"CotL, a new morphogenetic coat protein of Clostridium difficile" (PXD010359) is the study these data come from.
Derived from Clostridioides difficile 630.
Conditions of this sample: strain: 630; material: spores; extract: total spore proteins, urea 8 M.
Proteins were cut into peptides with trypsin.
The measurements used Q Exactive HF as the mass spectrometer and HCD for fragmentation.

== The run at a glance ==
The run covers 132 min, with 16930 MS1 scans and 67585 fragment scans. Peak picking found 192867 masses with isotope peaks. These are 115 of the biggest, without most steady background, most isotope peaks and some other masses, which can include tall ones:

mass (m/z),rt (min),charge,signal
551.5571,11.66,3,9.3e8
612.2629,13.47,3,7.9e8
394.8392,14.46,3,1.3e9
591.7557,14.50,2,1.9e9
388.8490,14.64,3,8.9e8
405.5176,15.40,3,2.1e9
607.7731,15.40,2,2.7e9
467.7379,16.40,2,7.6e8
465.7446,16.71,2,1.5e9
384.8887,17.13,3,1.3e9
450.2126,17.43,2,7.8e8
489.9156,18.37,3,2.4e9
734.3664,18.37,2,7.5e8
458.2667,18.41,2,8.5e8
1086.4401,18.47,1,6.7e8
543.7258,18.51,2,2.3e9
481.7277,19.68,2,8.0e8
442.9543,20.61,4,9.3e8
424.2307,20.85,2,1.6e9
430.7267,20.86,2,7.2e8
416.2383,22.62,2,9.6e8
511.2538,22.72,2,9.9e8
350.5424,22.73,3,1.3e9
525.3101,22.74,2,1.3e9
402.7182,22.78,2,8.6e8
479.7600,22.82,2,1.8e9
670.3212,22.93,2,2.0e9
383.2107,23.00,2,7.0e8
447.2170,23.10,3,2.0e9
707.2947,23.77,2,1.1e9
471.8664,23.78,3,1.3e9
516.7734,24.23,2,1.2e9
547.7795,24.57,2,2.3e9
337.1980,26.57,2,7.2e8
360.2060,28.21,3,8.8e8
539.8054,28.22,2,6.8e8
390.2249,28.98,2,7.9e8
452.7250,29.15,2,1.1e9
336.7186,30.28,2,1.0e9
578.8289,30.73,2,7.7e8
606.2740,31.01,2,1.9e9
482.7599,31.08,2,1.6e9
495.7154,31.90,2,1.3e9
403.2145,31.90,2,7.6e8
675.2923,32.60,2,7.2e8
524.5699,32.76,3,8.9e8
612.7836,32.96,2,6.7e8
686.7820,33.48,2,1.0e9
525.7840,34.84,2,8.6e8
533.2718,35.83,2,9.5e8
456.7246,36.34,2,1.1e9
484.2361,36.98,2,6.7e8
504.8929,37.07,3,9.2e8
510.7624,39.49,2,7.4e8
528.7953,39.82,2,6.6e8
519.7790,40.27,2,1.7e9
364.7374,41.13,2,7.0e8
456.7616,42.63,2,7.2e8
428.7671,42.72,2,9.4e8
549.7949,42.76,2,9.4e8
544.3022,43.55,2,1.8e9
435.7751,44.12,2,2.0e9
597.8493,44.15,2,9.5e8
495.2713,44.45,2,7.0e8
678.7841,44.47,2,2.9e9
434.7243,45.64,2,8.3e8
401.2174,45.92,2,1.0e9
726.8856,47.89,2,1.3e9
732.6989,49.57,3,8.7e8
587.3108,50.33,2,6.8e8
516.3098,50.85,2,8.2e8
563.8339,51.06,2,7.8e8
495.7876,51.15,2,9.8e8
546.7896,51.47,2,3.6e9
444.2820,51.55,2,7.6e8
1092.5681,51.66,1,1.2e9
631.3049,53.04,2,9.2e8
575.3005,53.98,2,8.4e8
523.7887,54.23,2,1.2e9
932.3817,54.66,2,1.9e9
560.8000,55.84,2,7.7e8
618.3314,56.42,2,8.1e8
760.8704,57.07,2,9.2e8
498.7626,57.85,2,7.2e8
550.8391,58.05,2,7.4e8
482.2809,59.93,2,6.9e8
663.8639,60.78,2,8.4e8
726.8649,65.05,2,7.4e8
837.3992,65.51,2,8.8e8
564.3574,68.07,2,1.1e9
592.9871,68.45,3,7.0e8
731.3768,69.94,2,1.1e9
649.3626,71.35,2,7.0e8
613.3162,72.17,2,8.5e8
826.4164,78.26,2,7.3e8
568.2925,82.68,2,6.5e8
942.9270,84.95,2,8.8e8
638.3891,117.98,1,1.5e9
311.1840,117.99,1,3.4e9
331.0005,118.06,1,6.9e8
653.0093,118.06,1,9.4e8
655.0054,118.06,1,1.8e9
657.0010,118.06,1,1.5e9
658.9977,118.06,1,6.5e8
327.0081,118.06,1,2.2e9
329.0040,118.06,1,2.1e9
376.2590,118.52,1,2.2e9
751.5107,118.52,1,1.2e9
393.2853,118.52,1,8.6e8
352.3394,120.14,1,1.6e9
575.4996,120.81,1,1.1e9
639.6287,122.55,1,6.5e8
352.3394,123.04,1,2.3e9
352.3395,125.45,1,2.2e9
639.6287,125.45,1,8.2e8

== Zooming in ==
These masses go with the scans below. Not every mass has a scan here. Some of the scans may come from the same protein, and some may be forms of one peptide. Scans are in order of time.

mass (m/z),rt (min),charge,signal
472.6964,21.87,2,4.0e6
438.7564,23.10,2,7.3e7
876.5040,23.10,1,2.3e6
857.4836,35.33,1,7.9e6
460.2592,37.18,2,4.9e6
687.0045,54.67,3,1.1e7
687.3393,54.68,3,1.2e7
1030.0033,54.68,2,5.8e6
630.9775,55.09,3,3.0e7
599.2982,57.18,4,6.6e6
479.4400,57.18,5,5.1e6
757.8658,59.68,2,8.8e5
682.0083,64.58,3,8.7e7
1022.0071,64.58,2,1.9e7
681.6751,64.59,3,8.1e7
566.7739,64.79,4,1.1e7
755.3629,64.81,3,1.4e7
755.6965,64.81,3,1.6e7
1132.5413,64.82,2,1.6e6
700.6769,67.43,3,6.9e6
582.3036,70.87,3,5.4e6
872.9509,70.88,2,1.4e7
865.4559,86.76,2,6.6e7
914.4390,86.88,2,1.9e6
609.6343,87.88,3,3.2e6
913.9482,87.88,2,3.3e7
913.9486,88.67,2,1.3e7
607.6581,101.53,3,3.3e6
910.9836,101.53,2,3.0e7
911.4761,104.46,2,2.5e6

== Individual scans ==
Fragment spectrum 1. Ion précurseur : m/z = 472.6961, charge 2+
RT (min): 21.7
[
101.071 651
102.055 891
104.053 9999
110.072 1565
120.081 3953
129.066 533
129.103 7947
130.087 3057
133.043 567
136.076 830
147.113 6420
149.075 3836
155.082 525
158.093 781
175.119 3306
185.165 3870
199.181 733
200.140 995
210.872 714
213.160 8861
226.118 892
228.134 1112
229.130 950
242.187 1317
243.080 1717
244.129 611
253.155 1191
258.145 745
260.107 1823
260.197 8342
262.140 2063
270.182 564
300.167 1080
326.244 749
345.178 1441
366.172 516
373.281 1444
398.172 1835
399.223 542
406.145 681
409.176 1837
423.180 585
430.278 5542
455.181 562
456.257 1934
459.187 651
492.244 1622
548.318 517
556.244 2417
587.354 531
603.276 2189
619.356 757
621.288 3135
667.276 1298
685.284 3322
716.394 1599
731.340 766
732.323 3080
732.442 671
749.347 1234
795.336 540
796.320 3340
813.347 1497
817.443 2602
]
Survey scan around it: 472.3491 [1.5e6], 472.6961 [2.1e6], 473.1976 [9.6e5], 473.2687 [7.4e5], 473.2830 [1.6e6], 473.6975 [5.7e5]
Peptide call: MQEFM(ox)DK - confident, 99%
Protein: Proline--tRNA ligase 2 (proS2, Q18CD7)
Peak labels:
- 101.071: Imm-Q
- 102.055: Imm-E
- 104.053: Imm-M
- 120.081: Imm-F
- 129.103: y(1)-H2O
- 130.087: y(1)-NH3
- 147.113: y(1)
- 243.080: b(2)-NH3
- 244.129: y(2)-H2O
- 260.107: b(2)
- 262.140: y(2)
- 345.178: y(3)-CH4SO
- 398.172: y(6)-H2O^2+
- 409.176: y(3)
- 492.244: y(4)-CH4SO
- 556.244: y(4)
- 621.288: y(5)-CH4SO
- 667.276: y(5)-H2O
- 685.284: y(5)
- 749.347: y(6)-CH4SO
- 795.336: y(6)-H2O
- 796.320: y(6)-NH3
- 813.347: y(6)

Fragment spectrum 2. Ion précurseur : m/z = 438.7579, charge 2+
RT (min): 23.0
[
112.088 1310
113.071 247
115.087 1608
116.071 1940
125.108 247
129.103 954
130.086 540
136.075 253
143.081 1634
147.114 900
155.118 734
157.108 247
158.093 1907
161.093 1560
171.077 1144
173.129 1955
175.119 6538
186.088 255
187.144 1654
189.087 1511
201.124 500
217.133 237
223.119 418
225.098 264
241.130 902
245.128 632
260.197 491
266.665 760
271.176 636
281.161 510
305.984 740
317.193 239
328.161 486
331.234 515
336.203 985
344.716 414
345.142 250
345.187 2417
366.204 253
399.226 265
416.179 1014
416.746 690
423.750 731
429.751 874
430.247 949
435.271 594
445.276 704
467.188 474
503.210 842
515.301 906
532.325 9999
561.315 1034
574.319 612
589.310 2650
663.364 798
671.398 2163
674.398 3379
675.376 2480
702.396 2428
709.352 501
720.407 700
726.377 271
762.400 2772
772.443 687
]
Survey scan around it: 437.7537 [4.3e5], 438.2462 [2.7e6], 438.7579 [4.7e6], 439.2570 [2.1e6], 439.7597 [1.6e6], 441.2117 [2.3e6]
Peptide call: STRPFLR - confident, 99%
Protein: Proline--tRNA ligase 2 (proS2, Q18CD7)
Peak labels:
- 112.088: Imm-R-NH3
- 157.108: y(1)-H2O
- 158.093: y(1)-NH3
- 161.093: a(2)
- 171.077: b(2)-H2O
- 175.119: y(1)
- 189.087: b(2)
- 217.133: int. PF-CO
- 245.128: int. PF
- 266.665: y(4)^2+
- 271.176: y(2)-NH3
- 317.193: a(3)
- 328.161: b(3)-NH3
- 336.203: y(5)-NH3^2+
- 344.716: y(5)^2+
- 345.187: b(3)
- 429.751: parent-H2O^2+
- 430.247: parent-NH3^2+
- 435.271: y(3)
- 515.301: y(4)-NH3
- 532.325: y(4)
- 561.315: a(5)
- 589.310: b(5)
- 671.398: y(5)-NH3
- 674.398: a(6)
- 702.396: b(6)
- 772.443: y(6)-NH3

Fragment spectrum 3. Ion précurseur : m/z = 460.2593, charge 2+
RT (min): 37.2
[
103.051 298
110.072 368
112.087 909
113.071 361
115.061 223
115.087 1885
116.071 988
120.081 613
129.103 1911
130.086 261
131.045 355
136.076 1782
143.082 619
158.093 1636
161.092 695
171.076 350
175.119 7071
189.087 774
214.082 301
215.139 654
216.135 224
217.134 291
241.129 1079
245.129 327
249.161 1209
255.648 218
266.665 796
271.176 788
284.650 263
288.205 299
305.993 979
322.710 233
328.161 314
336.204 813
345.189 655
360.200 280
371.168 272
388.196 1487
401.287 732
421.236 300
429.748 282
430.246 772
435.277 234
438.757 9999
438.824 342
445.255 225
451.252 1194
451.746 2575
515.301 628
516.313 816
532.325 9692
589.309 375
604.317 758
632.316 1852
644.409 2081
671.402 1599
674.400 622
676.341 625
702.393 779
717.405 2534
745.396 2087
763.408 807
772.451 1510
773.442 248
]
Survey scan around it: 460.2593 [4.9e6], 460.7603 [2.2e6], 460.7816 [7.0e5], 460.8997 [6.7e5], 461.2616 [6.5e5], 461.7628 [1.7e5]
Relative to scan 2, this peptide measures about 43.00 Da heavier. Shared peaks include scan 2's y(1), y(3), y(4) and y(4)^2+. Moved by the same mass: that scan's b(3) to 388.196, b(5) to 632.316, b(6) to 745.396.
Peptide call: (carb)-STRPFLR - probable, 90%
Protein: Proline--tRNA ligase 2 (proS2, Q18CD7)
Peak labels:
- 103.051: a(1)
- 112.087: Imm-R-NH3
- 120.081: Imm-F
- 131.045: b(1)
- 158.093: y(1)-NH3
- 175.119: y(1)
- 214.082: b(2)-H2O
- 217.134: int. PF-CO
- 245.129: int. PF
- 266.665: y(4)^2+
- 271.176: y(2)-NH3
- 288.205: y(2)
- 336.204: y(5)-NH3^2+
- 360.200: a(3)
- 371.168: b(3)-NH3
- 388.196: b(3)
- 435.277: y(3)
- 451.252: parent-H2O^2+
- 451.746: parent-NH3^2+
- 515.301: y(4)-NH3
- 532.325: y(4)
- 604.317: a(5)
- 632.316: b(5)
- 671.402: y(5)-NH3
- 717.405: a(6)
- 745.396: b(6)
- 772.451: y(6)-NH3

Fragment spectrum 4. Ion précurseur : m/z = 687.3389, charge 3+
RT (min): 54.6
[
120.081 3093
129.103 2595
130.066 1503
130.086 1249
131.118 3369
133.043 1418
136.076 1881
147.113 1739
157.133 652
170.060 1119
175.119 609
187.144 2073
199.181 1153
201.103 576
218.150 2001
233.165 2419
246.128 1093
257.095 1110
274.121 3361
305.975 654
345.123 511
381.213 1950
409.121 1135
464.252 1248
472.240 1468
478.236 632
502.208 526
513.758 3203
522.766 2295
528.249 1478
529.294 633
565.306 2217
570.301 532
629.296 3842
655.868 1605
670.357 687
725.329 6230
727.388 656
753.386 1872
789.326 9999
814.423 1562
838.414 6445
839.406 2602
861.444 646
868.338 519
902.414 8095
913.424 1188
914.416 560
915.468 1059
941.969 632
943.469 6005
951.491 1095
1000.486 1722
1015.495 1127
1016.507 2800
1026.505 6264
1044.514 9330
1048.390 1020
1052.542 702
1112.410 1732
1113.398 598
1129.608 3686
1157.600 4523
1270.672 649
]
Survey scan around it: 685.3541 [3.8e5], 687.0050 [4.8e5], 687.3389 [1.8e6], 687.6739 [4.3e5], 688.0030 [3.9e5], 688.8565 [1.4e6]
Peptide call: LC(cam)VRPTSETIIC(cam)TM(ox)YAK with an M+1 precursor - confident, 99%
Protein: Proline--tRNA ligase 2 (proS2, Q18CD7)
Peak labels:
- 129.103: y(1)-H2O
- 130.086: y(1)-NH3
- 133.043: Imm-C(cam)
- 136.076: Imm-Y
- 147.113: y(1)
- 218.150: y(2)
- 246.128: a(2)
- 274.121: b(2)
- 381.213: y(3)
- 409.121: int. C(cam)TM(ox)
- 464.252: y(4)-CH4SO
- 472.240: b(8)^2+
- 513.758: b(9)-H2O^2+
- 522.766: b(9)^2+
- 528.249: y(4)
- 529.294: b(4)
- 570.301: b(10)-H2O^2+
- 629.296: y(5)
- 725.329: y(6)-CH4SO
- 727.388: b(6)
- 789.326: y(6)
- 814.423: b(7)
- 838.414: y(7)-CH4SO
- 902.414: y(7)
- 915.468: a(8)
- 943.469: b(8)
- 951.491: y(8)-CH4SO
- 1015.495: y(8)
- 1026.505: b(9)-H2O
- 1044.514: b(9)
- 1052.542: y(9)-CH4SO
- 1129.608: a(10)
- 1157.600: b(10)
- 1270.672: b(11)

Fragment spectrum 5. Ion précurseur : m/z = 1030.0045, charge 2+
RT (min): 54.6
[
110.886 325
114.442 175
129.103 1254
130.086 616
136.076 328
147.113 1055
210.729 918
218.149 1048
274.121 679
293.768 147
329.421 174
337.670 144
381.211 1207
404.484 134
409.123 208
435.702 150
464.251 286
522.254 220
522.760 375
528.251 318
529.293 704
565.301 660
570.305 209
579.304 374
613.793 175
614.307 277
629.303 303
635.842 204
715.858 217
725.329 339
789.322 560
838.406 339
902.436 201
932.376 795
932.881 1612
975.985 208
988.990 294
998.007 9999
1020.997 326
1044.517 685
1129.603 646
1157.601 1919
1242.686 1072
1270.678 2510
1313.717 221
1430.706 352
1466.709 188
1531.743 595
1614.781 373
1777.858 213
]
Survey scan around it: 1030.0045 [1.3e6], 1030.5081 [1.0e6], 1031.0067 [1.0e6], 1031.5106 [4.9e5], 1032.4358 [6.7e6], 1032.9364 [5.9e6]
Peptide call: LC(cam)VRPTSETIIC(cam)TM(ox)YAK - confident, 99%
Protein: Proline--tRNA ligase 2 (proS2, Q18CD7)
Peak labels:
- 129.103: y(1)-H2O
- 130.086: y(1)-NH3
- 136.076: Imm-Y
- 147.113: y(1)
- 218.149: y(2)
- 274.121: b(2)
- 381.211: y(3)
- 464.251: y(4)-CH4SO
- 522.760: b(9)^2+
- 528.251: y(4)
- 529.293: b(4)
- 570.305: b(10)-H2O^2+
- 579.304: b(10)^2+
- 629.303: y(5)
- 635.842: b(11)^2+
- 715.858: b(12)^2+
- 725.329: y(6)-CH4SO
- 789.322: y(6)
- 838.406: y(7)-CH4SO
- 998.007: parent-CH4SO^2+
- 1020.997: parent-H2O^2+
- 1044.517: b(9)
- 1129.603: a(10)
- 1157.601: b(10)
- 1242.686: a(11)
- 1270.678: b(11)
- 1430.706: b(12)
- 1466.709: y(13)-CH4SO
- 1531.743: b(13)
- 1777.858: b(15)-CH4SO

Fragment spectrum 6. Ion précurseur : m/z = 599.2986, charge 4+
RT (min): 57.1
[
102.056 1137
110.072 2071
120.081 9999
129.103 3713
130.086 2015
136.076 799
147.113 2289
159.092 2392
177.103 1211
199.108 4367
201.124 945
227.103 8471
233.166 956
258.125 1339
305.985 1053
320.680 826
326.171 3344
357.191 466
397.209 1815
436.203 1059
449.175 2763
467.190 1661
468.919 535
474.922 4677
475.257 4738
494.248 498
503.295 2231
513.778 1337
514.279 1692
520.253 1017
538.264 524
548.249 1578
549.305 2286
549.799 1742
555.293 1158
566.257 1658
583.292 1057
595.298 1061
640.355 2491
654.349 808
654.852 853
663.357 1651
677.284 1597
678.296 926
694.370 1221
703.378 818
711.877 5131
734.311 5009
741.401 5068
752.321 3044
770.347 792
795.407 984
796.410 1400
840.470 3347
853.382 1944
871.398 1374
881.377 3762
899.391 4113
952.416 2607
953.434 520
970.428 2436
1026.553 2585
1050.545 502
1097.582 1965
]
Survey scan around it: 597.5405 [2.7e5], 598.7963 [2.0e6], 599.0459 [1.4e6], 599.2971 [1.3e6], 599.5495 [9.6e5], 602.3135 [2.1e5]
Peptide call: EAEHVEGFAPEVAWVTHGGNKK with an M+2 precursor - confident, 99%
Protein: Proline--tRNA ligase 2 (proS2, Q18CD7)
Peak labels:
- 102.056: a(1)
- 110.072: Imm-H
- 120.081: Imm-F
- 129.103: y(1)-H2O
- 130.086: y(1)-NH3
- 147.113: y(1)
- 159.092: Imm-W
- 199.108: int. PE-CO
- 201.124: int. VT
- 227.103: int. PE
- 258.125: int. AW
- 320.680: y(6)^2+
- 326.171: int. PEV
- 357.191: int. VAW
- 397.209: int. APEV
- 449.175: b(4)-H2O
- 467.190: b(4)
- 474.922: y(13)^3+
- 475.257: y(13)^3+ isotope
- 503.295: y(5)
- 513.778: y(9)^2+
- 514.279: y(9)^2+ isotope
- 538.264: a(5)
- 548.249: b(5)-H2O
- 566.257: b(5)
- 583.292: int. PEVAW
- 640.355: y(6)
- 654.349: y(12)-H2O^2+
- 654.852: y(12)-H2O^2+ isotope
- 663.357: y(12)^2+
- 677.284: b(6)-H2O
- 711.877: y(13)^2+
- 734.311: b(7)-H2O
- 741.401: y(7)
- 752.321: b(7)
- 840.470: y(8)
- 871.398: a(8)
- 881.377: b(8)-H2O
- 899.391: b(8)
- 952.416: b(9)-H2O
- 970.428: b(9)
- 1026.553: y(9)
- 1097.582: y(10)

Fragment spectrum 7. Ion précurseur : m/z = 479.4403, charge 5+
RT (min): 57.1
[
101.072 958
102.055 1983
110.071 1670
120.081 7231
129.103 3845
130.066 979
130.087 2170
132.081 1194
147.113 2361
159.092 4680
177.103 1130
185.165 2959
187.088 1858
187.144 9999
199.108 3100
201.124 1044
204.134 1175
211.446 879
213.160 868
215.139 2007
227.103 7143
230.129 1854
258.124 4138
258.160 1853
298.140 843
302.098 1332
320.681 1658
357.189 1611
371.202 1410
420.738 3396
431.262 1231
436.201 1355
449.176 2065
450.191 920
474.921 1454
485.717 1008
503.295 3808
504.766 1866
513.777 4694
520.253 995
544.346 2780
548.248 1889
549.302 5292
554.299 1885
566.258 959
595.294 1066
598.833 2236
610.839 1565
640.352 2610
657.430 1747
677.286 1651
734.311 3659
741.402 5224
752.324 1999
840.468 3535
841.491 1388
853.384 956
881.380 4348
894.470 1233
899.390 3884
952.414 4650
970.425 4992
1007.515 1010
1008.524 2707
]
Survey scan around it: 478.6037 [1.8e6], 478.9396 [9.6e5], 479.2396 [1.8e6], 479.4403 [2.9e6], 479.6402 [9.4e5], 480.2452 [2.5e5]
Peptide call: EAEHVEGFAPEVAWVTHGGNKK with an M+1 precursor - confident, 99%
Protein: Proline--tRNA ligase 2 (proS2, Q18CD7)
Peak labels:
- 102.055: a(1)
- 110.071: Imm-H
- 120.081: Imm-F
- 129.103: y(1)-H2O
- 130.087: y(1)-NH3
- 147.113: y(1)
- 159.092: Imm-W
- 199.108: int. PE-CO
- 201.124: int. VT
- 227.103: int. PE
- 230.129: int. AW-CO
- 258.124: int. AW
- 298.140: int. APE
- 320.681: y(6)^2+
- 357.189: int. VAW
- 371.202: y(7)^2+
- 420.738: y(8)^2+
- 449.176: b(4)-H2O
- 474.921: y(13)^3+
- 485.717: b(9)^2+
- 503.295: y(5)
- 504.766: y(9)-H2O^2+
- 513.777: y(9)^2+
- 548.248: b(5)-H2O
- 549.302: y(10)^2+
- 566.258: b(5)
- 598.833: y(11)^2+
- 640.352: y(6)
- 677.286: b(6)-H2O
- 734.311: b(7)-H2O
- 741.402: y(7)
- 752.324: b(7)
- 840.468: y(8)
- 881.380: b(8)-H2O
- 899.390: b(8)
- 952.414: b(9)-H2O
- 970.425: b(9)

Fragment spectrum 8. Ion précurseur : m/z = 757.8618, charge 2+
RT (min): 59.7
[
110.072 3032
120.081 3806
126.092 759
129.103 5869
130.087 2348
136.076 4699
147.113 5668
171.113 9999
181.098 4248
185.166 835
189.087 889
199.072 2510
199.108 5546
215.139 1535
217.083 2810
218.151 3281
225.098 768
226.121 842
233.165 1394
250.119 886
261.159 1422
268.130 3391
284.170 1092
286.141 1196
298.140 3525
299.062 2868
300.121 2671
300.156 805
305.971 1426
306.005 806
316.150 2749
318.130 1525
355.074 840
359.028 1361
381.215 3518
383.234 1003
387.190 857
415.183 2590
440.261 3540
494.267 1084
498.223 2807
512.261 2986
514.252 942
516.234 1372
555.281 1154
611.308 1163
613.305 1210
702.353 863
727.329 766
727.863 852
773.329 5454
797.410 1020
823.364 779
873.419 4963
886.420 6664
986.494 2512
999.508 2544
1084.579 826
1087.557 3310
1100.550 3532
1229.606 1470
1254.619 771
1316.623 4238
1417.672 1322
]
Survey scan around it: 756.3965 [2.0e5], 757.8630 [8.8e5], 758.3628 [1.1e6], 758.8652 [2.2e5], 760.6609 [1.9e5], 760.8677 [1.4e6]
Compared with scan 5, the neutral mass is about 544.29 Da lighter. The peaks in common include that scan's y(1), y(2) and y(3).
Peptide call: PTSETIIC(cam)TMYAK - confident, 99%
Protein: Proline--tRNA ligase 2 (proS2, Q18CD7)
Peak labels:
- 129.103: y(1)-H2O
- 130.087: y(1)-NH3
- 136.076: Imm-Y
- 147.113: y(1)
- 171.113: a(2)
- 181.098: b(2)-H2O
- 189.087: int. TS
- 199.072: int. SE-H2O
- 199.108: b(2)
- 215.139: int. TI
- 217.083: int. SE
- 218.151: y(2)
- 268.130: b(3)-H2O
- 286.141: b(3)
- 300.121: int. TSE-H2O
- 318.130: int. TSE
- 381.215: y(3)
- 387.190: a(4)
- 415.183: b(4)
- 498.223: b(5)-H2O
- 512.261: y(4)
- 516.234: b(5)
- 611.308: b(6)-H2O
- 613.305: y(5)
- 773.329: y(6)
- 886.420: y(7)
- 999.508: y(8)
- 1100.550: y(9)
- 1229.606: y(10)
- 1316.623: y(11)
- 1417.672: y(12)

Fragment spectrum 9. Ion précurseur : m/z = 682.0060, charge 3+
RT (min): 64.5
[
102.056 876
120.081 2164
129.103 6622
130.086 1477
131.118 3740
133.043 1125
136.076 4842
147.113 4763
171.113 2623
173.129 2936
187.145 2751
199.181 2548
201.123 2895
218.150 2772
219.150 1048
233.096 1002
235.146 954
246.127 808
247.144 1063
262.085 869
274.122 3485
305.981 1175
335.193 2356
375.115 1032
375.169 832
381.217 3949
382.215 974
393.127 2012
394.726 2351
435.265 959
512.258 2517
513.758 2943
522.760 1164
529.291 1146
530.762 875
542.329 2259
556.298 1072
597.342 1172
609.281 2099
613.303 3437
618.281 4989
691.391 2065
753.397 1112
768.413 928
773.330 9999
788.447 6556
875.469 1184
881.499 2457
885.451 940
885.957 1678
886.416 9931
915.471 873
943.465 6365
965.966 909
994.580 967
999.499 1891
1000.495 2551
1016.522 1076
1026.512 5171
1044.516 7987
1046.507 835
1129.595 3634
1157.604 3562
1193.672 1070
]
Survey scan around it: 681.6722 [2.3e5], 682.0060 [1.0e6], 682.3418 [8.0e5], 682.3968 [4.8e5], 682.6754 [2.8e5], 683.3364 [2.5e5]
Peptide call: LC(cam)VRPTSETIIC(cam)TMYAK with an M+1 precursor - confident, 99%
Protein: Proline--tRNA ligase 2 (proS2, Q18CD7)
Peak labels:
- 102.056: Imm-E
- 129.103: y(1)-H2O
- 130.086: y(1)-NH3
- 133.043: Imm-C(cam)
- 136.076: Imm-Y
- 147.113: y(1)
- 201.123: y(2)-NH3
- 218.150: y(2)
- 233.096: int. TM
- 246.127: a(2)
- 262.085: int. C(cam)T
- 274.122: b(2)
- 375.115: int. C(cam)TM-H2O
- 375.169: int. IC(cam)T
- 381.217: y(3)
- 393.127: int. C(cam)TM
- 512.258: y(4)
- 513.758: b(9)-H2O^2+
- 522.760: b(9)^2+
- 529.291: b(4)
- 613.303: y(5)
- 773.330: y(6)
- 885.451: y(15)^2+
- 885.957: y(15)^2+ isotope
- 886.416: y(7)
- 915.471: a(8)
- 943.465: b(8)
- 999.499: y(8)
- 1000.495: y(8) isotope
- 1016.522: a(9)
- 1026.512: b(9)-H2O
- 1044.516: b(9)
- 1157.604: b(10)

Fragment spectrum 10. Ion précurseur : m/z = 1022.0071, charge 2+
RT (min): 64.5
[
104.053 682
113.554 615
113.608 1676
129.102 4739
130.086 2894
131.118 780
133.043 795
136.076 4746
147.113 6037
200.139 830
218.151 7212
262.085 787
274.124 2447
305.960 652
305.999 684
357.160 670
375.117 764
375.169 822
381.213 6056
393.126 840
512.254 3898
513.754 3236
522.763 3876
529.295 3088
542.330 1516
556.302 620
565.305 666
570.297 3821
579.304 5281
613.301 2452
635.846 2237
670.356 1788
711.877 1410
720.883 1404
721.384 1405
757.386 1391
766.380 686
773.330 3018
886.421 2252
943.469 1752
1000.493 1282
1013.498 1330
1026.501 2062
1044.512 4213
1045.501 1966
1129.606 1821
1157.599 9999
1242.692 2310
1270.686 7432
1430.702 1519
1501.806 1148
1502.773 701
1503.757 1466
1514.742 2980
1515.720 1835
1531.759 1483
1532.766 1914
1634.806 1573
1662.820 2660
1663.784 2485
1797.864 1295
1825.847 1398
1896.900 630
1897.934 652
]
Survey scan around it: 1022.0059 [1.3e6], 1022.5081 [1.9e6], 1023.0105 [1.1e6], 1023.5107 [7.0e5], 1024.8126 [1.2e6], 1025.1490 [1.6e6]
Against scan 5, the neutral mass is about 15.99 Da lighter. Shared peaks include that scan's b(10)^2+, b(11), b(11)^2+, b(12), b(13), y(1), y(2) and y(3). Shifted by that mass: scan 5's y(4) to 512.254, y(5) to 613.301, y(6) to 773.330.
Peptide call: LC(cam)VRPTSETIIC(cam)TMYAK - confident, 99%
Protein: Proline--tRNA ligase 2 (proS2, Q18CD7)
Peak labels:
- 104.053: Imm-M
- 129.102: y(1)-H2O
- 130.086: y(1)-NH3
- 133.043: Imm-C(cam)
- 136.076: Imm-Y
- 147.113: y(1)
- 200.139: y(2)-H2O
- 218.151: y(2)
- 262.085: int. C(cam)T
- 274.124: b(2)
- 357.160: int. IC(cam)T-H2O
- 375.117: int. C(cam)TM-H2O
- 375.169: int. IC(cam)T
- 381.213: y(3)
- 393.126: int. C(cam)TM
- 512.254: y(4)
- 513.754: b(9)-H2O^2+
- 522.763: b(9)^2+
- 529.295: b(4)
- 570.297: b(10)-H2O^2+
- 579.304: b(10)^2+
- 613.301: y(5)
- 635.846: b(11)^2+
- 757.386: b(13)-H2O^2+
- 766.380: b(13)^2+
- 773.330: y(6)
- 886.421: y(7)
- 943.469: b(8)
- 1013.498: parent-NH3^2+
- 1026.501: b(9)-H2O
- 1044.512: b(9)
- 1129.606: a(10)
- 1157.599: b(10)
- 1242.692: a(11)
- 1270.686: b(11)
- 1430.702: b(12)
- 1514.742: y(13)
- 1531.759: b(13)
- 1532.766: b(13) isotope
- 1634.806: a(14)
- 1662.820: b(14)
- 1797.864: a(15)
- 1825.847: b(15)
- 1896.900: b(16)

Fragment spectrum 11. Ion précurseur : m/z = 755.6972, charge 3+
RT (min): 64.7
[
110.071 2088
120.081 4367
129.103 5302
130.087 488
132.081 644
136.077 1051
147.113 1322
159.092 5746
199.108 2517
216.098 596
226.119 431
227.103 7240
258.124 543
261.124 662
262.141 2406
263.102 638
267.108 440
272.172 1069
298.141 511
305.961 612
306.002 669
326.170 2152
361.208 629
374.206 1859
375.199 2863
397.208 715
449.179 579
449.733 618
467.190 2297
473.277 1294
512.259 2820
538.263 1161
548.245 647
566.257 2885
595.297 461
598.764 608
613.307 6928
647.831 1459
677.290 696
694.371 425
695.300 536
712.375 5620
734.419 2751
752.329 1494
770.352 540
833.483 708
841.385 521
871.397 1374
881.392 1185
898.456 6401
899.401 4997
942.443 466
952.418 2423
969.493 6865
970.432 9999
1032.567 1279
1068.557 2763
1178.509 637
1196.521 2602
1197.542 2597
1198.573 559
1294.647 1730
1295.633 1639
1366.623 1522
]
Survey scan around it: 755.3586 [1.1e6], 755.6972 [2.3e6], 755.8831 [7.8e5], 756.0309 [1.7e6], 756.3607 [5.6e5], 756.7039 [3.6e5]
Peptide call: EAEHVEGFAPEVAWVTHGGNK with an M+1 precursor - confident, 99%
Protein: Proline--tRNA ligase 2 (proS2, Q18CD7)
Peak labels:
- 110.071: Imm-H
- 120.081: Imm-F
- 129.103: y(1)-H2O
- 130.087: y(1)-NH3
- 147.113: y(1)
- 159.092: Imm-W
- 199.108: int. PE-CO
- 227.103: int. PE
- 258.124: int. AW
- 267.108: int. EH
- 298.141: int. APE
- 326.170: int. PEV
- 375.199: y(4)
- 397.208: int. APEV
- 449.179: b(4)-H2O
- 449.733: y(8)^2+
- 467.190: b(4)
- 512.259: y(5)
- 538.263: a(5)
- 548.245: b(5)-H2O
- 566.257: b(5)
- 595.297: y(6)-H2O
- 598.764: b(11)^2+
- 613.307: y(6)
- 647.831: y(12)^2+
- 677.290: b(6)-H2O
- 694.371: y(7)-H2O
- 695.300: b(6)
- 712.375: y(7)
- 752.329: b(7)
- 871.397: a(8)
- 881.392: b(8)-H2O
- 898.456: y(8)
- 899.401: b(8)
- 952.418: b(9)-H2O
- 969.493: y(9)
- 970.432: b(9)
- 1068.557: y(10)
- 1178.509: b(11)-H2O
- 1196.521: b(11)
- 1294.647: y(12)
- 1366.623: b(13)

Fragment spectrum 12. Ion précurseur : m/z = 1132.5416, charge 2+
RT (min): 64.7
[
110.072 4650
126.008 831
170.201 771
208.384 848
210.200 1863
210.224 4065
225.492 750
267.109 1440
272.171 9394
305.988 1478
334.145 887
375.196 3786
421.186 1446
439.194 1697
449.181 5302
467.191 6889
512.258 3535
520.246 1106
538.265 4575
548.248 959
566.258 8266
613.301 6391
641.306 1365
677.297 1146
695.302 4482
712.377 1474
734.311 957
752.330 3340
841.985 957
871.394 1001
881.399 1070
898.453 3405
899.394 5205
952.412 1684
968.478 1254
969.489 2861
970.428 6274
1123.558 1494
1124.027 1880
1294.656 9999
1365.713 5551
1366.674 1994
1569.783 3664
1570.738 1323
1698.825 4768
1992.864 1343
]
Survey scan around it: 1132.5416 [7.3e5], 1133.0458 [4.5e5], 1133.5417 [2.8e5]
Peptide call: EAEHVEGFAPEVAWVTHGGNK - confident, 99%
Protein: Proline--tRNA ligase 2 (proS2, Q18CD7)
Peak labels:
- 110.072: Imm-H
- 267.109: int. EH
- 375.196: y(4)
- 439.194: a(4)
- 449.181: b(4)-H2O
- 467.191: b(4)
- 512.258: y(5)
- 538.265: a(5)
- 548.248: b(5)-H2O
- 566.258: b(5)
- 613.301: y(6)
- 677.297: b(6)-H2O
- 695.302: b(6)
- 712.377: y(7)
- 734.311: b(7)-H2O
- 752.330: b(7)
- 871.394: a(8)
- 898.453: y(8)
- 899.394: b(8)
- 952.412: b(9)-H2O
- 969.489: y(9)
- 970.428: b(9)
- 1124.027: parent-NH3^2+
- 1294.656: y(12)
- 1365.713: y(13)
- 1569.783: y(15)
- 1698.825: y(16)

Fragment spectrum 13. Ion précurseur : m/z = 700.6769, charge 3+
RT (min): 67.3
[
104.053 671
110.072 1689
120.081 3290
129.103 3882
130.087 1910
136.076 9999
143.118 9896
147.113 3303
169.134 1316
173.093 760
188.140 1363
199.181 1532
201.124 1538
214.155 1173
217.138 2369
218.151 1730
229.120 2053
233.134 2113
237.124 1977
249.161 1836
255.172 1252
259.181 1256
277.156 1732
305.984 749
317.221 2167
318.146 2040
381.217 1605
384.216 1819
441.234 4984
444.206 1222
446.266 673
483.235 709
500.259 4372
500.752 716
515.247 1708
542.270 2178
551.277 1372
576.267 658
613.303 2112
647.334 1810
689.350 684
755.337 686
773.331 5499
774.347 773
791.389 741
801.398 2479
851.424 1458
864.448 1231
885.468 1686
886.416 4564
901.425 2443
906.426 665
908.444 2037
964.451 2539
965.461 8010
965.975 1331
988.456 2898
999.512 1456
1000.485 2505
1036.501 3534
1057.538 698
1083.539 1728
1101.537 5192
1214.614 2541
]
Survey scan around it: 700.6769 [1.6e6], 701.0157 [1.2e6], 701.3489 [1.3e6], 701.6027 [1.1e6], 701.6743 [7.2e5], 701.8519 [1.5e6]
Against scan 10, this peptide measures about 57.01 Da heavier. Shared peaks include that scan's y(1), y(2), y(3), y(5), y(6) and y(7). Shifted by that mass, divided by the ion's charge: that scan's b(8) to 1000.485, b(9) to 1101.537, b(9)^2+ to 551.277, b(10) to 1214.614.
Peptide call: (cam)-LC(cam)VRPTSETIIC(cam)TMYAK - likely, 65%; else LC(cam)VRPTSE(cam)TIIC(cam)TMYAK - unlikely, 5%; else other - unlikely, 30%
The site of the modification is ambiguous.
Protein: Proline--tRNA ligase 2 (proS2, Q18CD7), if the peptide is right
Peak labels (best match):
- 104.053: Imm-M
- 129.103: y(1)-H2O
- 130.087: y(1)-NH3
- 136.076: Imm-Y
- 143.118: a(1)
- 147.113: y(1)
- 201.124: y(2)-NH3
- 218.151: y(2)
- 381.217: y(3)
- 500.259: y(8)^2+
- 500.752: b(8)^2+
- 542.270: b(9)-H2O^2+
- 551.277: b(9)^2+
- 613.303: y(5)
- 773.331: y(6)
- 851.424: b(14)-H2O^2+
- 886.416: y(7)
- 965.461: y(16)^2+
- 999.512: y(8)
- 1000.485: b(8)
- 1083.539: b(9)-H2O
- 1101.537: b(9)
- 1214.614: b(10)

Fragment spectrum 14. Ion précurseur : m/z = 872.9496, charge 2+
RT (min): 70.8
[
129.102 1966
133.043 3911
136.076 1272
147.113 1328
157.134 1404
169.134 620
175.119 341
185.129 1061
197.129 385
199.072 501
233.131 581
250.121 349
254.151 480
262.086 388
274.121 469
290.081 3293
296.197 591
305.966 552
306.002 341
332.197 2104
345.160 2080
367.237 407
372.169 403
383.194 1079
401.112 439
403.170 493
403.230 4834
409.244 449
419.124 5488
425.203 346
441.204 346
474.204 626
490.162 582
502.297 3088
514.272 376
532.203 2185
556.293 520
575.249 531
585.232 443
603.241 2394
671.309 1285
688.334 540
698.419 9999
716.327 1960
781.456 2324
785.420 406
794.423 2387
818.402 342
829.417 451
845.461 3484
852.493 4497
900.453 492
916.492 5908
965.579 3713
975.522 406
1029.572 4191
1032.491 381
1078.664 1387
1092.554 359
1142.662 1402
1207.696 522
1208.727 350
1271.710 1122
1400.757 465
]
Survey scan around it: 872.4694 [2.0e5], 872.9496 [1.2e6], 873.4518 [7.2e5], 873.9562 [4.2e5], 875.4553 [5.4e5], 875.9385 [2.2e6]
Peptide call: ALC(cam)EELLAM(ox)PVVAGQK - confident, 99%
Protein: Proline--tRNA ligase 2 (proS2, Q18CD7)
Peak labels:
- 129.102: y(1)-H2O
- 133.043: Imm-C(cam)
- 147.113: y(1)
- 157.134: a(2)
- 169.134: int. PV-CO
- 185.129: b(2)
- 197.129: int. PV
- 262.086: int. C(cam)E-CO
- 274.121: int. LC(cam)
- 290.081: int. C(cam)E
- 296.197: int. PVV
- 332.197: y(3)
- 345.160: b(3)
- 367.237: int. PVVA
- 401.112: int. C(cam)EE-H2O
- 403.230: y(4)
- 419.124: int. C(cam)EE
- 474.204: b(4)
- 502.297: y(5)
- 575.249: a(5)
- 585.232: b(5)-H2O
- 603.241: b(5)
- 688.334: a(6)
- 698.419: y(7)
- 716.327: b(6)
- 781.456: y(8)-CH4SO
- 829.417: b(7)
- 845.461: y(8)
- 852.493: y(9)-CH4SO
- 900.453: b(8)
- 916.492: y(9)
- 965.579: y(10)-CH4SO
- 1029.572: y(10)
- 1078.664: y(11)-CH4SO
- 1142.662: y(11)
- 1271.710: y(12)
- 1400.757: y(13)

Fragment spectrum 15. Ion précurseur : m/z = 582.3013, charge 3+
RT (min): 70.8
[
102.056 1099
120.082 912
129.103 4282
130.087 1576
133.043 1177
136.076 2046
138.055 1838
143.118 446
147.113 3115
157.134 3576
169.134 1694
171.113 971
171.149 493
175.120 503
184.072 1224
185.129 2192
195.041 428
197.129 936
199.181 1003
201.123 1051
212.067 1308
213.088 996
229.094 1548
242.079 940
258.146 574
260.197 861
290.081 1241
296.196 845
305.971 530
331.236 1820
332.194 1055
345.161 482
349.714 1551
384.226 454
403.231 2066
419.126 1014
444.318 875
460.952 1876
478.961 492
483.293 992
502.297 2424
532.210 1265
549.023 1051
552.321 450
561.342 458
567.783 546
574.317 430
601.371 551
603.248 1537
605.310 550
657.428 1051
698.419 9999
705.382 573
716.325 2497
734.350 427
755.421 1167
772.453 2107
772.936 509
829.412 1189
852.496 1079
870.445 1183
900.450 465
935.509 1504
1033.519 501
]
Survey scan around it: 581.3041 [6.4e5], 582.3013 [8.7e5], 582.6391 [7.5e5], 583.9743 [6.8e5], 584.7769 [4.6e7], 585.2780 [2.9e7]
Same neutral mass as scan 14, in a different charge state and at about the same time. Shared peaks include that scan's b(6), b(7), b(8), y(1), y(3), y(4), y(5) and y(7).
Peptide call: ALC(cam)EELLAM(ox)PVVAGQK - confident, 99%
Protein: Proline--tRNA ligase 2 (proS2, Q18CD7)
Peak labels:
- 102.056: Imm-E
- 129.103: y(1)-H2O
- 130.087: y(1)-NH3
- 133.043: Imm-C(cam)
- 143.118: int. VA-CO
- 147.113: y(1)
- 157.134: a(2)
- 169.134: int. PV-CO
- 171.113: int. VA
- 185.129: b(2)
- 197.129: int. PV
- 258.146: y(2)-NH3
- 290.081: int. C(cam)E
- 296.196: int. PVV
- 332.194: y(3)
- 345.161: b(3)
- 349.714: y(7)^2+
- 403.231: y(4)
- 419.126: int. C(cam)EE
- 502.297: y(5)
- 532.210: int. LC(cam)EE
- 601.371: y(6)
- 603.248: b(5)
- 698.419: y(7)
- 716.325: b(6)
- 829.412: b(7)
- 852.496: y(9)-CH4SO
- 900.450: b(8)

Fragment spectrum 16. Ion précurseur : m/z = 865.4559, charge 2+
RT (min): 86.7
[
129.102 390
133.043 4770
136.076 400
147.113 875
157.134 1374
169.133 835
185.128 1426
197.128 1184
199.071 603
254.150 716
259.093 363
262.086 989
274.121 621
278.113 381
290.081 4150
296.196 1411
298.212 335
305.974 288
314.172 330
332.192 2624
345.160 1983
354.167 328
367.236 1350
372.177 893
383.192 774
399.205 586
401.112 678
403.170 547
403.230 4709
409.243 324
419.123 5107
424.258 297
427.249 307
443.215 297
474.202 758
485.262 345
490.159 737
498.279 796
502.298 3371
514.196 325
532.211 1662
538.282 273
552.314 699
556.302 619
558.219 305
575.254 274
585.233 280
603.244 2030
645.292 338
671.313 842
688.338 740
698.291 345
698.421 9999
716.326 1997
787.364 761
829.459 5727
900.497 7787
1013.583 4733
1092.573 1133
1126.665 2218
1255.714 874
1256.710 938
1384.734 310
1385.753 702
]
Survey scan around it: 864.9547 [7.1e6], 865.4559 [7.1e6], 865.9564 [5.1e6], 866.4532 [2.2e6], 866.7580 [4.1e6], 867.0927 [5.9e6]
Peptide call: ALC(cam)EELLAMPVVAGQK with an M+1 precursor - confident, 99%
Protein: Proline--tRNA ligase 2 (proS2, Q18CD7)
Peak labels:
- 129.102: y(1)-H2O
- 133.043: Imm-C(cam)
- 147.113: y(1)
- 157.134: a(2)
- 169.133: int. PV-CO
- 185.128: b(2)
- 197.128: int. PV
- 259.093: int. EE
- 262.086: int. C(cam)E-CO
- 274.121: int. LC(cam)
- 290.081: int. C(cam)E
- 296.196: int. PVV
- 298.212: int. LLA
- 332.192: y(3)
- 345.160: b(3)
- 354.167: int. EEL-H2O
- 367.236: int. PVVA
- 372.177: int. EEL
- 399.205: int. AMPV
- 401.112: int. C(cam)EE-H2O
- 403.230: y(4)
- 419.123: int. C(cam)EE
- 424.258: int. PVVAG
- 474.202: b(4)
- 485.262: int. EELL
- 502.298: y(5)
- 532.211: int. LC(cam)EE
- 552.314: int. PVVAGQ
- 585.233: b(5)-H2O
- 603.244: b(5)
- 688.338: a(6)
- 698.421: y(7)
- 716.326: b(6)
- 829.459: y(8)
- 900.497: y(9)
- 1013.583: y(10)
- 1126.665: y(11)
- 1255.714: y(12)
- 1256.710: y(12) isotope

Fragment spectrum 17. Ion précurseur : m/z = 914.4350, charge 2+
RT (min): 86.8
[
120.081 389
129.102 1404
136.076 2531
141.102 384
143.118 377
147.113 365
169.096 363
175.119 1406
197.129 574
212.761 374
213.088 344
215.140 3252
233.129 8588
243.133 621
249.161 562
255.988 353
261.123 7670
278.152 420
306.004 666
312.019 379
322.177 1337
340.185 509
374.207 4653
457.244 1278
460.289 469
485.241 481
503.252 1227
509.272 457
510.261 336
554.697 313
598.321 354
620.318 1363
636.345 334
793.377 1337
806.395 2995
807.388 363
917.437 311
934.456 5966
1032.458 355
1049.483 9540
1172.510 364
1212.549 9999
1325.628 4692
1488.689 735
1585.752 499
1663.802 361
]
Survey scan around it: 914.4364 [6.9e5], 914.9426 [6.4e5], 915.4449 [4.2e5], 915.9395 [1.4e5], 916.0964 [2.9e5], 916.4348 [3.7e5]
Peptide call: ELPYLYN(deam)QWC(cam)SVVR - confident, 99%
Protein: Proline--tRNA ligase 2 (proS2, Q18CD7)
Peak labels:
- 136.076: Imm-Y
- 175.119: y(1)
- 215.140: a(2)
- 233.129: int. PY-CO
- 243.133: b(2)
- 261.123: int. PY
- 322.177: b(3)-H2O
- 340.185: b(3)
- 374.207: int. LPY
- 460.289: y(4)
- 485.241: b(4)-H2O
- 503.252: b(4)
- 598.321: b(5)-H2O
- 620.318: y(5)
- 793.377: y(12)^2+
- 806.395: y(6)
- 917.437: y(7)-NH3
- 934.456: y(7)
- 1032.458: y(8)-NH3
- 1049.483: y(8)
- 1212.549: y(9)
- 1325.628: y(10)
- 1488.689: y(11)
- 1585.752: y(12)

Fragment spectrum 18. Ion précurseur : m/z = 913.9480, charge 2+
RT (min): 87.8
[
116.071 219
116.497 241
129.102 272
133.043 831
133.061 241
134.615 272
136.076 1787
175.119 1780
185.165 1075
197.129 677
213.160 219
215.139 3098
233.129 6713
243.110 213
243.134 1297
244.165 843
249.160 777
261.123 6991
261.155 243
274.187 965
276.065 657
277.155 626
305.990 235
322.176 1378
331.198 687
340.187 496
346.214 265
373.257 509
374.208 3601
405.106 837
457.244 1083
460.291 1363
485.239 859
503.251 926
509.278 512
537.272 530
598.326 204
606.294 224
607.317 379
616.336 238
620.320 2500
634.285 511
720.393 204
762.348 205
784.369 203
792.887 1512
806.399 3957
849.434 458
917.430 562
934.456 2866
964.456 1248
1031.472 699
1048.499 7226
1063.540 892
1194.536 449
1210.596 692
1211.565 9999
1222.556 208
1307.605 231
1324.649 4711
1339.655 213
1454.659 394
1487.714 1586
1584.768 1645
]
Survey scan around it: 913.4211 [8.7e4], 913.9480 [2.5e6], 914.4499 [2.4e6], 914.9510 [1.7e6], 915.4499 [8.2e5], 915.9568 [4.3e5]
Compared with scan 17, this peptide measures about 0.97 Da lighter. Shared peaks include that scan's b(2), b(3), b(4), y(1), y(4), y(5), y(6) and y(7). Shifted by that mass: that scan's y(8) to 1048.499, y(9) to 1211.565, y(10) to 1324.649, y(11) to 1487.714, y(12) to 1584.768.
Peptide call: ELPYLYNQWC(cam)SVVR - confident, 99%
Protein: Proline--tRNA ligase 2 (proS2, Q18CD7)
Peak labels:
- 133.043: Imm-C(cam)
- 136.076: Imm-Y
- 175.119: y(1)
- 215.139: a(2)
- 233.129: int. PY-CO
- 243.110: int. NQ
- 243.134: b(2)
- 249.160: int. YL-CO
- 261.123: int. PY
- 274.187: y(2)
- 277.155: int. YL
- 322.176: b(3)-H2O
- 340.187: b(3)
- 373.257: y(3)
- 374.208: int. LPY
- 460.291: y(4)
- 485.239: b(4)-H2O
- 503.251: b(4)
- 537.272: int. PYLY
- 598.326: b(5)-H2O
- 616.336: b(5)
- 620.320: y(5)
- 784.369: y(12)-NH3^2+
- 792.887: y(12)^2+
- 806.399: y(6)
- 849.434: y(13)^2+
- 917.430: y(7)-NH3
- 934.456: y(7)
- 1031.472: y(8)-NH3
- 1048.499: y(8)
- 1194.536: y(9)-NH3
- 1211.565: y(9)
- 1324.649: y(10)
- 1487.714: y(11)
- 1584.768: y(12)
Apparently also in the isolation window: VLC(cam)DEFVDELEFSPK (2+, m/z 913.93): b(2) 213.160, y(2) 244.165, y(3) 331.198, y(6) 720.393, y(9) 1063.540, y(10) 1210.596

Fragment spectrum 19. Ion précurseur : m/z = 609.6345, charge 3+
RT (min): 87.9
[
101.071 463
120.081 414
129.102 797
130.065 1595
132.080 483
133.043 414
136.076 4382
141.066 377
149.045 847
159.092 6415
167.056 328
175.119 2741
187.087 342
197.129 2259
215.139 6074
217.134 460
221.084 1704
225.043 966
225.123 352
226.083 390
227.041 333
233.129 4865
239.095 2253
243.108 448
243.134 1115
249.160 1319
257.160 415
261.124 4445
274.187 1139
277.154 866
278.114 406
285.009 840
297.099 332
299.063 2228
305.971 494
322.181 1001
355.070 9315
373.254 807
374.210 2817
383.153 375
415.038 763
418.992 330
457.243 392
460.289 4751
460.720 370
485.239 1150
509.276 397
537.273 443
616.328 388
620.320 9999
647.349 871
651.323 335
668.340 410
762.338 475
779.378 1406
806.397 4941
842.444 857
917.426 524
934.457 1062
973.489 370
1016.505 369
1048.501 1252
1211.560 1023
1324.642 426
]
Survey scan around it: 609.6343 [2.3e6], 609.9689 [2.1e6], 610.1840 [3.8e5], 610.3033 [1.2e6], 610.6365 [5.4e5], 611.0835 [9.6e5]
Same neutral mass as scan 18, at another charge and at about the same time. The peaks in common include scan 18's y(3), y(4), y(5), y(6), y(7), y(8), y(9) and y(10).
Peptide call: ELPYLYNQWC(cam)SVVR - confident, 99%
Protein: Proline--tRNA ligase 2 (proS2, Q18CD7)
Peak labels:
- 101.071: Imm-Q
- 133.043: Imm-C(cam)
- 136.076: Imm-Y
- 159.092: Imm-W
- 175.119: y(1)
- 215.139: a(2)
- 225.123: b(2)-H2O
- 233.129: int. PY-CO
- 243.108: int. NQ
- 243.134: b(2)
- 249.160: int. YL-CO
- 257.160: y(2)-NH3
- 261.124: int. PY
- 274.187: y(2)
- 277.154: int. YL
- 278.114: int. YN
- 373.254: y(3)
- 374.210: int. LPY
- 460.289: y(4)
- 485.239: b(4)-H2O
- 537.273: int. PYLY
- 616.328: b(5)
- 620.320: y(5)
- 806.397: y(6)
- 917.426: y(7)-NH3
- 934.457: y(7)
- 1048.501: y(8)
- 1211.560: y(9)
- 1324.642: y(10)

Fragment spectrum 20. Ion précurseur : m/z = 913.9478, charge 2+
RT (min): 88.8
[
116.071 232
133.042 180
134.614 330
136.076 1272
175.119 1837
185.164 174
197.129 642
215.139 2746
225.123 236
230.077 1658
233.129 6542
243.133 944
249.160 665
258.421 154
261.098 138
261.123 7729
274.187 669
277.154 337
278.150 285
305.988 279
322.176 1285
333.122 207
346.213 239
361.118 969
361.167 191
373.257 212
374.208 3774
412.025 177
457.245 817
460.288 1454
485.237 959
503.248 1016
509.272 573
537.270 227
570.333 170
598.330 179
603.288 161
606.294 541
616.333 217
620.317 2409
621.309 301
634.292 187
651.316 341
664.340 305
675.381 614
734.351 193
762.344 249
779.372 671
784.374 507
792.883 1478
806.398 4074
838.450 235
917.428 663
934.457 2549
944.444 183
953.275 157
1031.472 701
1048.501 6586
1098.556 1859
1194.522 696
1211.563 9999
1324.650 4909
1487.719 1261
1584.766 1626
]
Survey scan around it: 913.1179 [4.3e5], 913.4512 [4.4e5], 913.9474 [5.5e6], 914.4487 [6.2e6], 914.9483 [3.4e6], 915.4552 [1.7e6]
The same precursor as scan 18. The peaks in common include scan 18's y(6), y(7), y(8), y(9), y(10), y(11), y(12) and y(12)^2+.
Peptide call: ELPYLYNQWC(cam)SVVR - confident, 99%
Protein: Proline--tRNA ligase 2 (proS2, Q18CD7)
Peak labels:
- 133.042: Imm-C(cam)
- 136.076: Imm-Y
- 175.119: y(1)
- 215.139: a(2)
- 225.123: b(2)-H2O
- 233.129: int. PY-CO
- 243.133: b(2)
- 249.160: int. YL-CO
- 261.123: int. PY
- 274.187: y(2)
- 277.154: int. YL
- 322.176: b(3)-H2O
- 373.257: y(3)
- 374.208: int. LPY
- 460.288: y(4)
- 485.237: b(4)-H2O
- 503.248: b(4)
- 537.270: int. PYLY
- 598.330: b(5)-H2O
- 603.288: y(5)-NH3
- 616.333: b(5)
- 620.317: y(5)
- 651.316: int. PYLYN
- 779.372: int. PYLYNQ
- 784.374: y(12)-NH3^2+
- 792.883: y(12)^2+
- 806.398: y(6)
- 917.428: y(7)-NH3
- 934.457: y(7)
- 1031.472: y(8)-NH3
- 1048.501: y(8)
- 1194.522: y(9)-NH3
- 1211.563: y(9)
- 1324.650: y(10)
- 1487.719: y(11)
- 1584.766: y(12)

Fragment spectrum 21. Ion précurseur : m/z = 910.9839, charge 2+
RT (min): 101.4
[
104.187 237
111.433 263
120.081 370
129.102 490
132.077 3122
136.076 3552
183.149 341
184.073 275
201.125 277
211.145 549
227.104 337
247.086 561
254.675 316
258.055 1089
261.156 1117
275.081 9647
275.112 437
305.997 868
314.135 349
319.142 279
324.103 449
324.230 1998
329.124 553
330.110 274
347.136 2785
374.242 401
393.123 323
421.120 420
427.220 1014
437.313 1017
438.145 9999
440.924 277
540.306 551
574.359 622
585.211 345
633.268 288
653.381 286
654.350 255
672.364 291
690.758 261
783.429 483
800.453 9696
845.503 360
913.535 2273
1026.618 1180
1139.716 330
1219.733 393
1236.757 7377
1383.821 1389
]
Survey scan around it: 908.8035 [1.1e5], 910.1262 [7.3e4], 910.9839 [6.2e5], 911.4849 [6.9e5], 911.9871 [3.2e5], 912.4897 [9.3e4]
Peptide call: NC(cam)YFPLLIPESLLNK - confident, 99%
Protein: Proline--tRNA ligase 2 (proS2, Q18CD7)
Peak labels:
- 120.081: Imm-F
- 129.102: y(1)-H2O
- 136.076: Imm-Y
- 183.149: int. PL-CO
- 201.125: int. SL
- 211.145: int. PL
- 227.104: int. PE
- 247.086: a(2)
- 258.055: b(2)-NH3
- 261.156: y(2)
- 275.081: b(2)
- 314.135: int. PES
- 324.103: int. C(cam)Y
- 324.230: int. PLL
- 374.242: y(3)
- 421.120: b(3)-NH3
- 427.220: int. IPES
- 437.313: int. PLLI
- 438.145: b(3)
- 540.306: int. PESLL
- 574.359: y(5)
- 585.211: b(4)
- 654.350: int. PESLLN
- 783.429: y(7)-NH3
- 800.453: y(7)
- 913.535: y(8)
- 1026.618: y(9)
- 1139.716: y(10)
- 1219.733: y(11)-NH3
- 1236.757: y(11)
- 1383.821: y(12)

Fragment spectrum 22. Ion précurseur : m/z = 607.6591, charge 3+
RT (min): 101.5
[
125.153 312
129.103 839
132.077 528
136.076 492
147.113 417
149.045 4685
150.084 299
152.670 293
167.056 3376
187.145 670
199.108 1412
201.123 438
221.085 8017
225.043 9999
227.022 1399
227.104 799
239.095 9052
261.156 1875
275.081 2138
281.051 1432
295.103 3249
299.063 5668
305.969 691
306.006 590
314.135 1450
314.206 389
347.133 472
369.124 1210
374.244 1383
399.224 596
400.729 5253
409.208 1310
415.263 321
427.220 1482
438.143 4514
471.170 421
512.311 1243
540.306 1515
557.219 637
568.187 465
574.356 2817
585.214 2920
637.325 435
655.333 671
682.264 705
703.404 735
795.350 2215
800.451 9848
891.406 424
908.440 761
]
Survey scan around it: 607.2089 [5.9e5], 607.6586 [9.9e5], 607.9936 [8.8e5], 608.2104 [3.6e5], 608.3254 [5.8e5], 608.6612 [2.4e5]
The same neutral mass as scan 21, in a different charge state and at about the same time. Shared peaks include that scan's b(2), b(3), b(4), y(2), y(3), y(5) and y(7).
Peptide call: NC(cam)YFPLLIPESLLNK - confident, 99%
Protein: Proline--tRNA ligase 2 (proS2, Q18CD7)
Peak labels:
- 129.103: y(1)-H2O
- 136.076: Imm-Y
- 147.113: y(1)
- 261.156: y(2)
- 275.081: b(2)
- 314.135: int. PES
- 314.206: int. SLL
- 374.244: y(3)
- 400.729: y(7)^2+
- 427.220: int. IPES
- 438.143: b(3)
- 471.170: int. C(cam)YF
- 540.306: int. PESLL
- 557.219: a(4)
- 568.187: b(4)-NH3
- 574.356: y(5)
- 585.214: b(4)
- 682.264: b(5)
- 703.404: y(6)
- 795.350: b(6)
- 800.451: y(7)
- 891.406: b(7)-NH3
- 908.440: b(7)

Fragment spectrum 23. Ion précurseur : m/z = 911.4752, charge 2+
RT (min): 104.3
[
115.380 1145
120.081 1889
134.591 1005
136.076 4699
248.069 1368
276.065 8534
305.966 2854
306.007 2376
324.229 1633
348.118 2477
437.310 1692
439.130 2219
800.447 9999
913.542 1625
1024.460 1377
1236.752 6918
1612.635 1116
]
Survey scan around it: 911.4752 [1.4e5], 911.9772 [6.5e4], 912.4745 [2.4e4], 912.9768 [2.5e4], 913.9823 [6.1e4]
Against scan 22, this peptide measures about 0.98 Da heavier. Shared peaks include scan 22's y(7). Shifted by that mass: that scan's b(2) to 276.065, b(3) to 439.130.
Peptide call: N(deam)C(cam)YFPLLIPESLLNK - likely, 70%; else other - unlikely, 30%
Protein: Proline--tRNA ligase 2 (proS2, Q18CD7), if the peptide is right
Peak labels:
- 120.081: Imm-F
- 136.076: Imm-Y
- 248.069: a(2)
- 276.065: b(2)
- 324.229: int. PLL
- 437.310: int. PLLI
- 439.130: b(3)
- 800.447: y(7)
- 913.542: y(8)
- 1236.752: y(11)

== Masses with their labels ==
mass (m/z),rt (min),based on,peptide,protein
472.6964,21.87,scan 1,MQEFM(ox)DK,proS2
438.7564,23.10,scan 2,STRPFLR,proS2
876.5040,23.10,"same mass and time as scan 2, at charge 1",STRPFLR,proS2
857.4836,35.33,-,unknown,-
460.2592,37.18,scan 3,(carb)-STRPFLR,proS2
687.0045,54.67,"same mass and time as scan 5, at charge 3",LC(cam)VRPTSETIIC(cam)TM(ox)YAK,proS2
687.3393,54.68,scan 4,LC(cam)VRPTSETIIC(cam)TM(ox)YAK with an M+1 precursor,proS2
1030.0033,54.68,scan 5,LC(cam)VRPTSETIIC(cam)TM(ox)YAK,proS2
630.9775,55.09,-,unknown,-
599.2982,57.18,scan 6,EAEHVEGFAPEVAWVTHGGNKK with an M+2 precursor,proS2
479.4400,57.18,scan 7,EAEHVEGFAPEVAWVTHGGNKK with an M+1 precursor,proS2
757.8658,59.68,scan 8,PTSETIIC(cam)TMYAK,proS2
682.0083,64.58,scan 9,LC(cam)VRPTSETIIC(cam)TMYAK with an M+1 precursor,proS2
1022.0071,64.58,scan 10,LC(cam)VRPTSETIIC(cam)TMYAK,proS2
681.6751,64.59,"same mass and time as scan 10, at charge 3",LC(cam)VRPTSETIIC(cam)TMYAK,proS2
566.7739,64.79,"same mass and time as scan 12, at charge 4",EAEHVEGFAPEVAWVTHGGNK,proS2
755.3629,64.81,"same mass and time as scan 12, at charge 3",EAEHVEGFAPEVAWVTHGGNK,proS2
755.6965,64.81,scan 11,EAEHVEGFAPEVAWVTHGGNK with an M+1 precursor,proS2
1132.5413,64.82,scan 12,EAEHVEGFAPEVAWVTHGGNK,proS2
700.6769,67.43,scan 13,(cam)-LC(cam)VRPTSETIIC(cam)TMYAK (uncertain),"proS2, if the peptide is right"
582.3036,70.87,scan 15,ALC(cam)EELLAM(ox)PVVAGQK,proS2
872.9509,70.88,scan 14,ALC(cam)EELLAM(ox)PVVAGQK,proS2
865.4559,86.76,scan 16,ALC(cam)EELLAMPVVAGQK with an M+1 precursor,proS2
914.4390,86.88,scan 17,ELPYLYN(deam)QWC(cam)SVVR,proS2
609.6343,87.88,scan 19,ELPYLYNQWC(cam)SVVR,proS2
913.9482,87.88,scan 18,ELPYLYNQWC(cam)SVVR,proS2
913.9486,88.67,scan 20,ELPYLYNQWC(cam)SVVR,proS2
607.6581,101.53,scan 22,NC(cam)YFPLLIPESLLNK,proS2
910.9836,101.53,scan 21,NC(cam)YFPLLIPESLLNK,proS2
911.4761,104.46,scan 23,N(deam)C(cam)YFPLLIPESLLNK (uncertain),"proS2, if the peptide is right"

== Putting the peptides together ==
- Scans 1, 2, 3, 4, 5, 6, 7, 8, 9, 10, 11, 12, 14, 15, 16, 17, 18, 19, 20, 21 and 22: 9 peptides of Proline--tRNA ligase 2 (proS2, Q18CD7). These scans cover residues 55-61, 70-106, 111-127, 134-147, 151-157 and 189-204 of its 481 residues. Scans 13 and 23 may belong here too.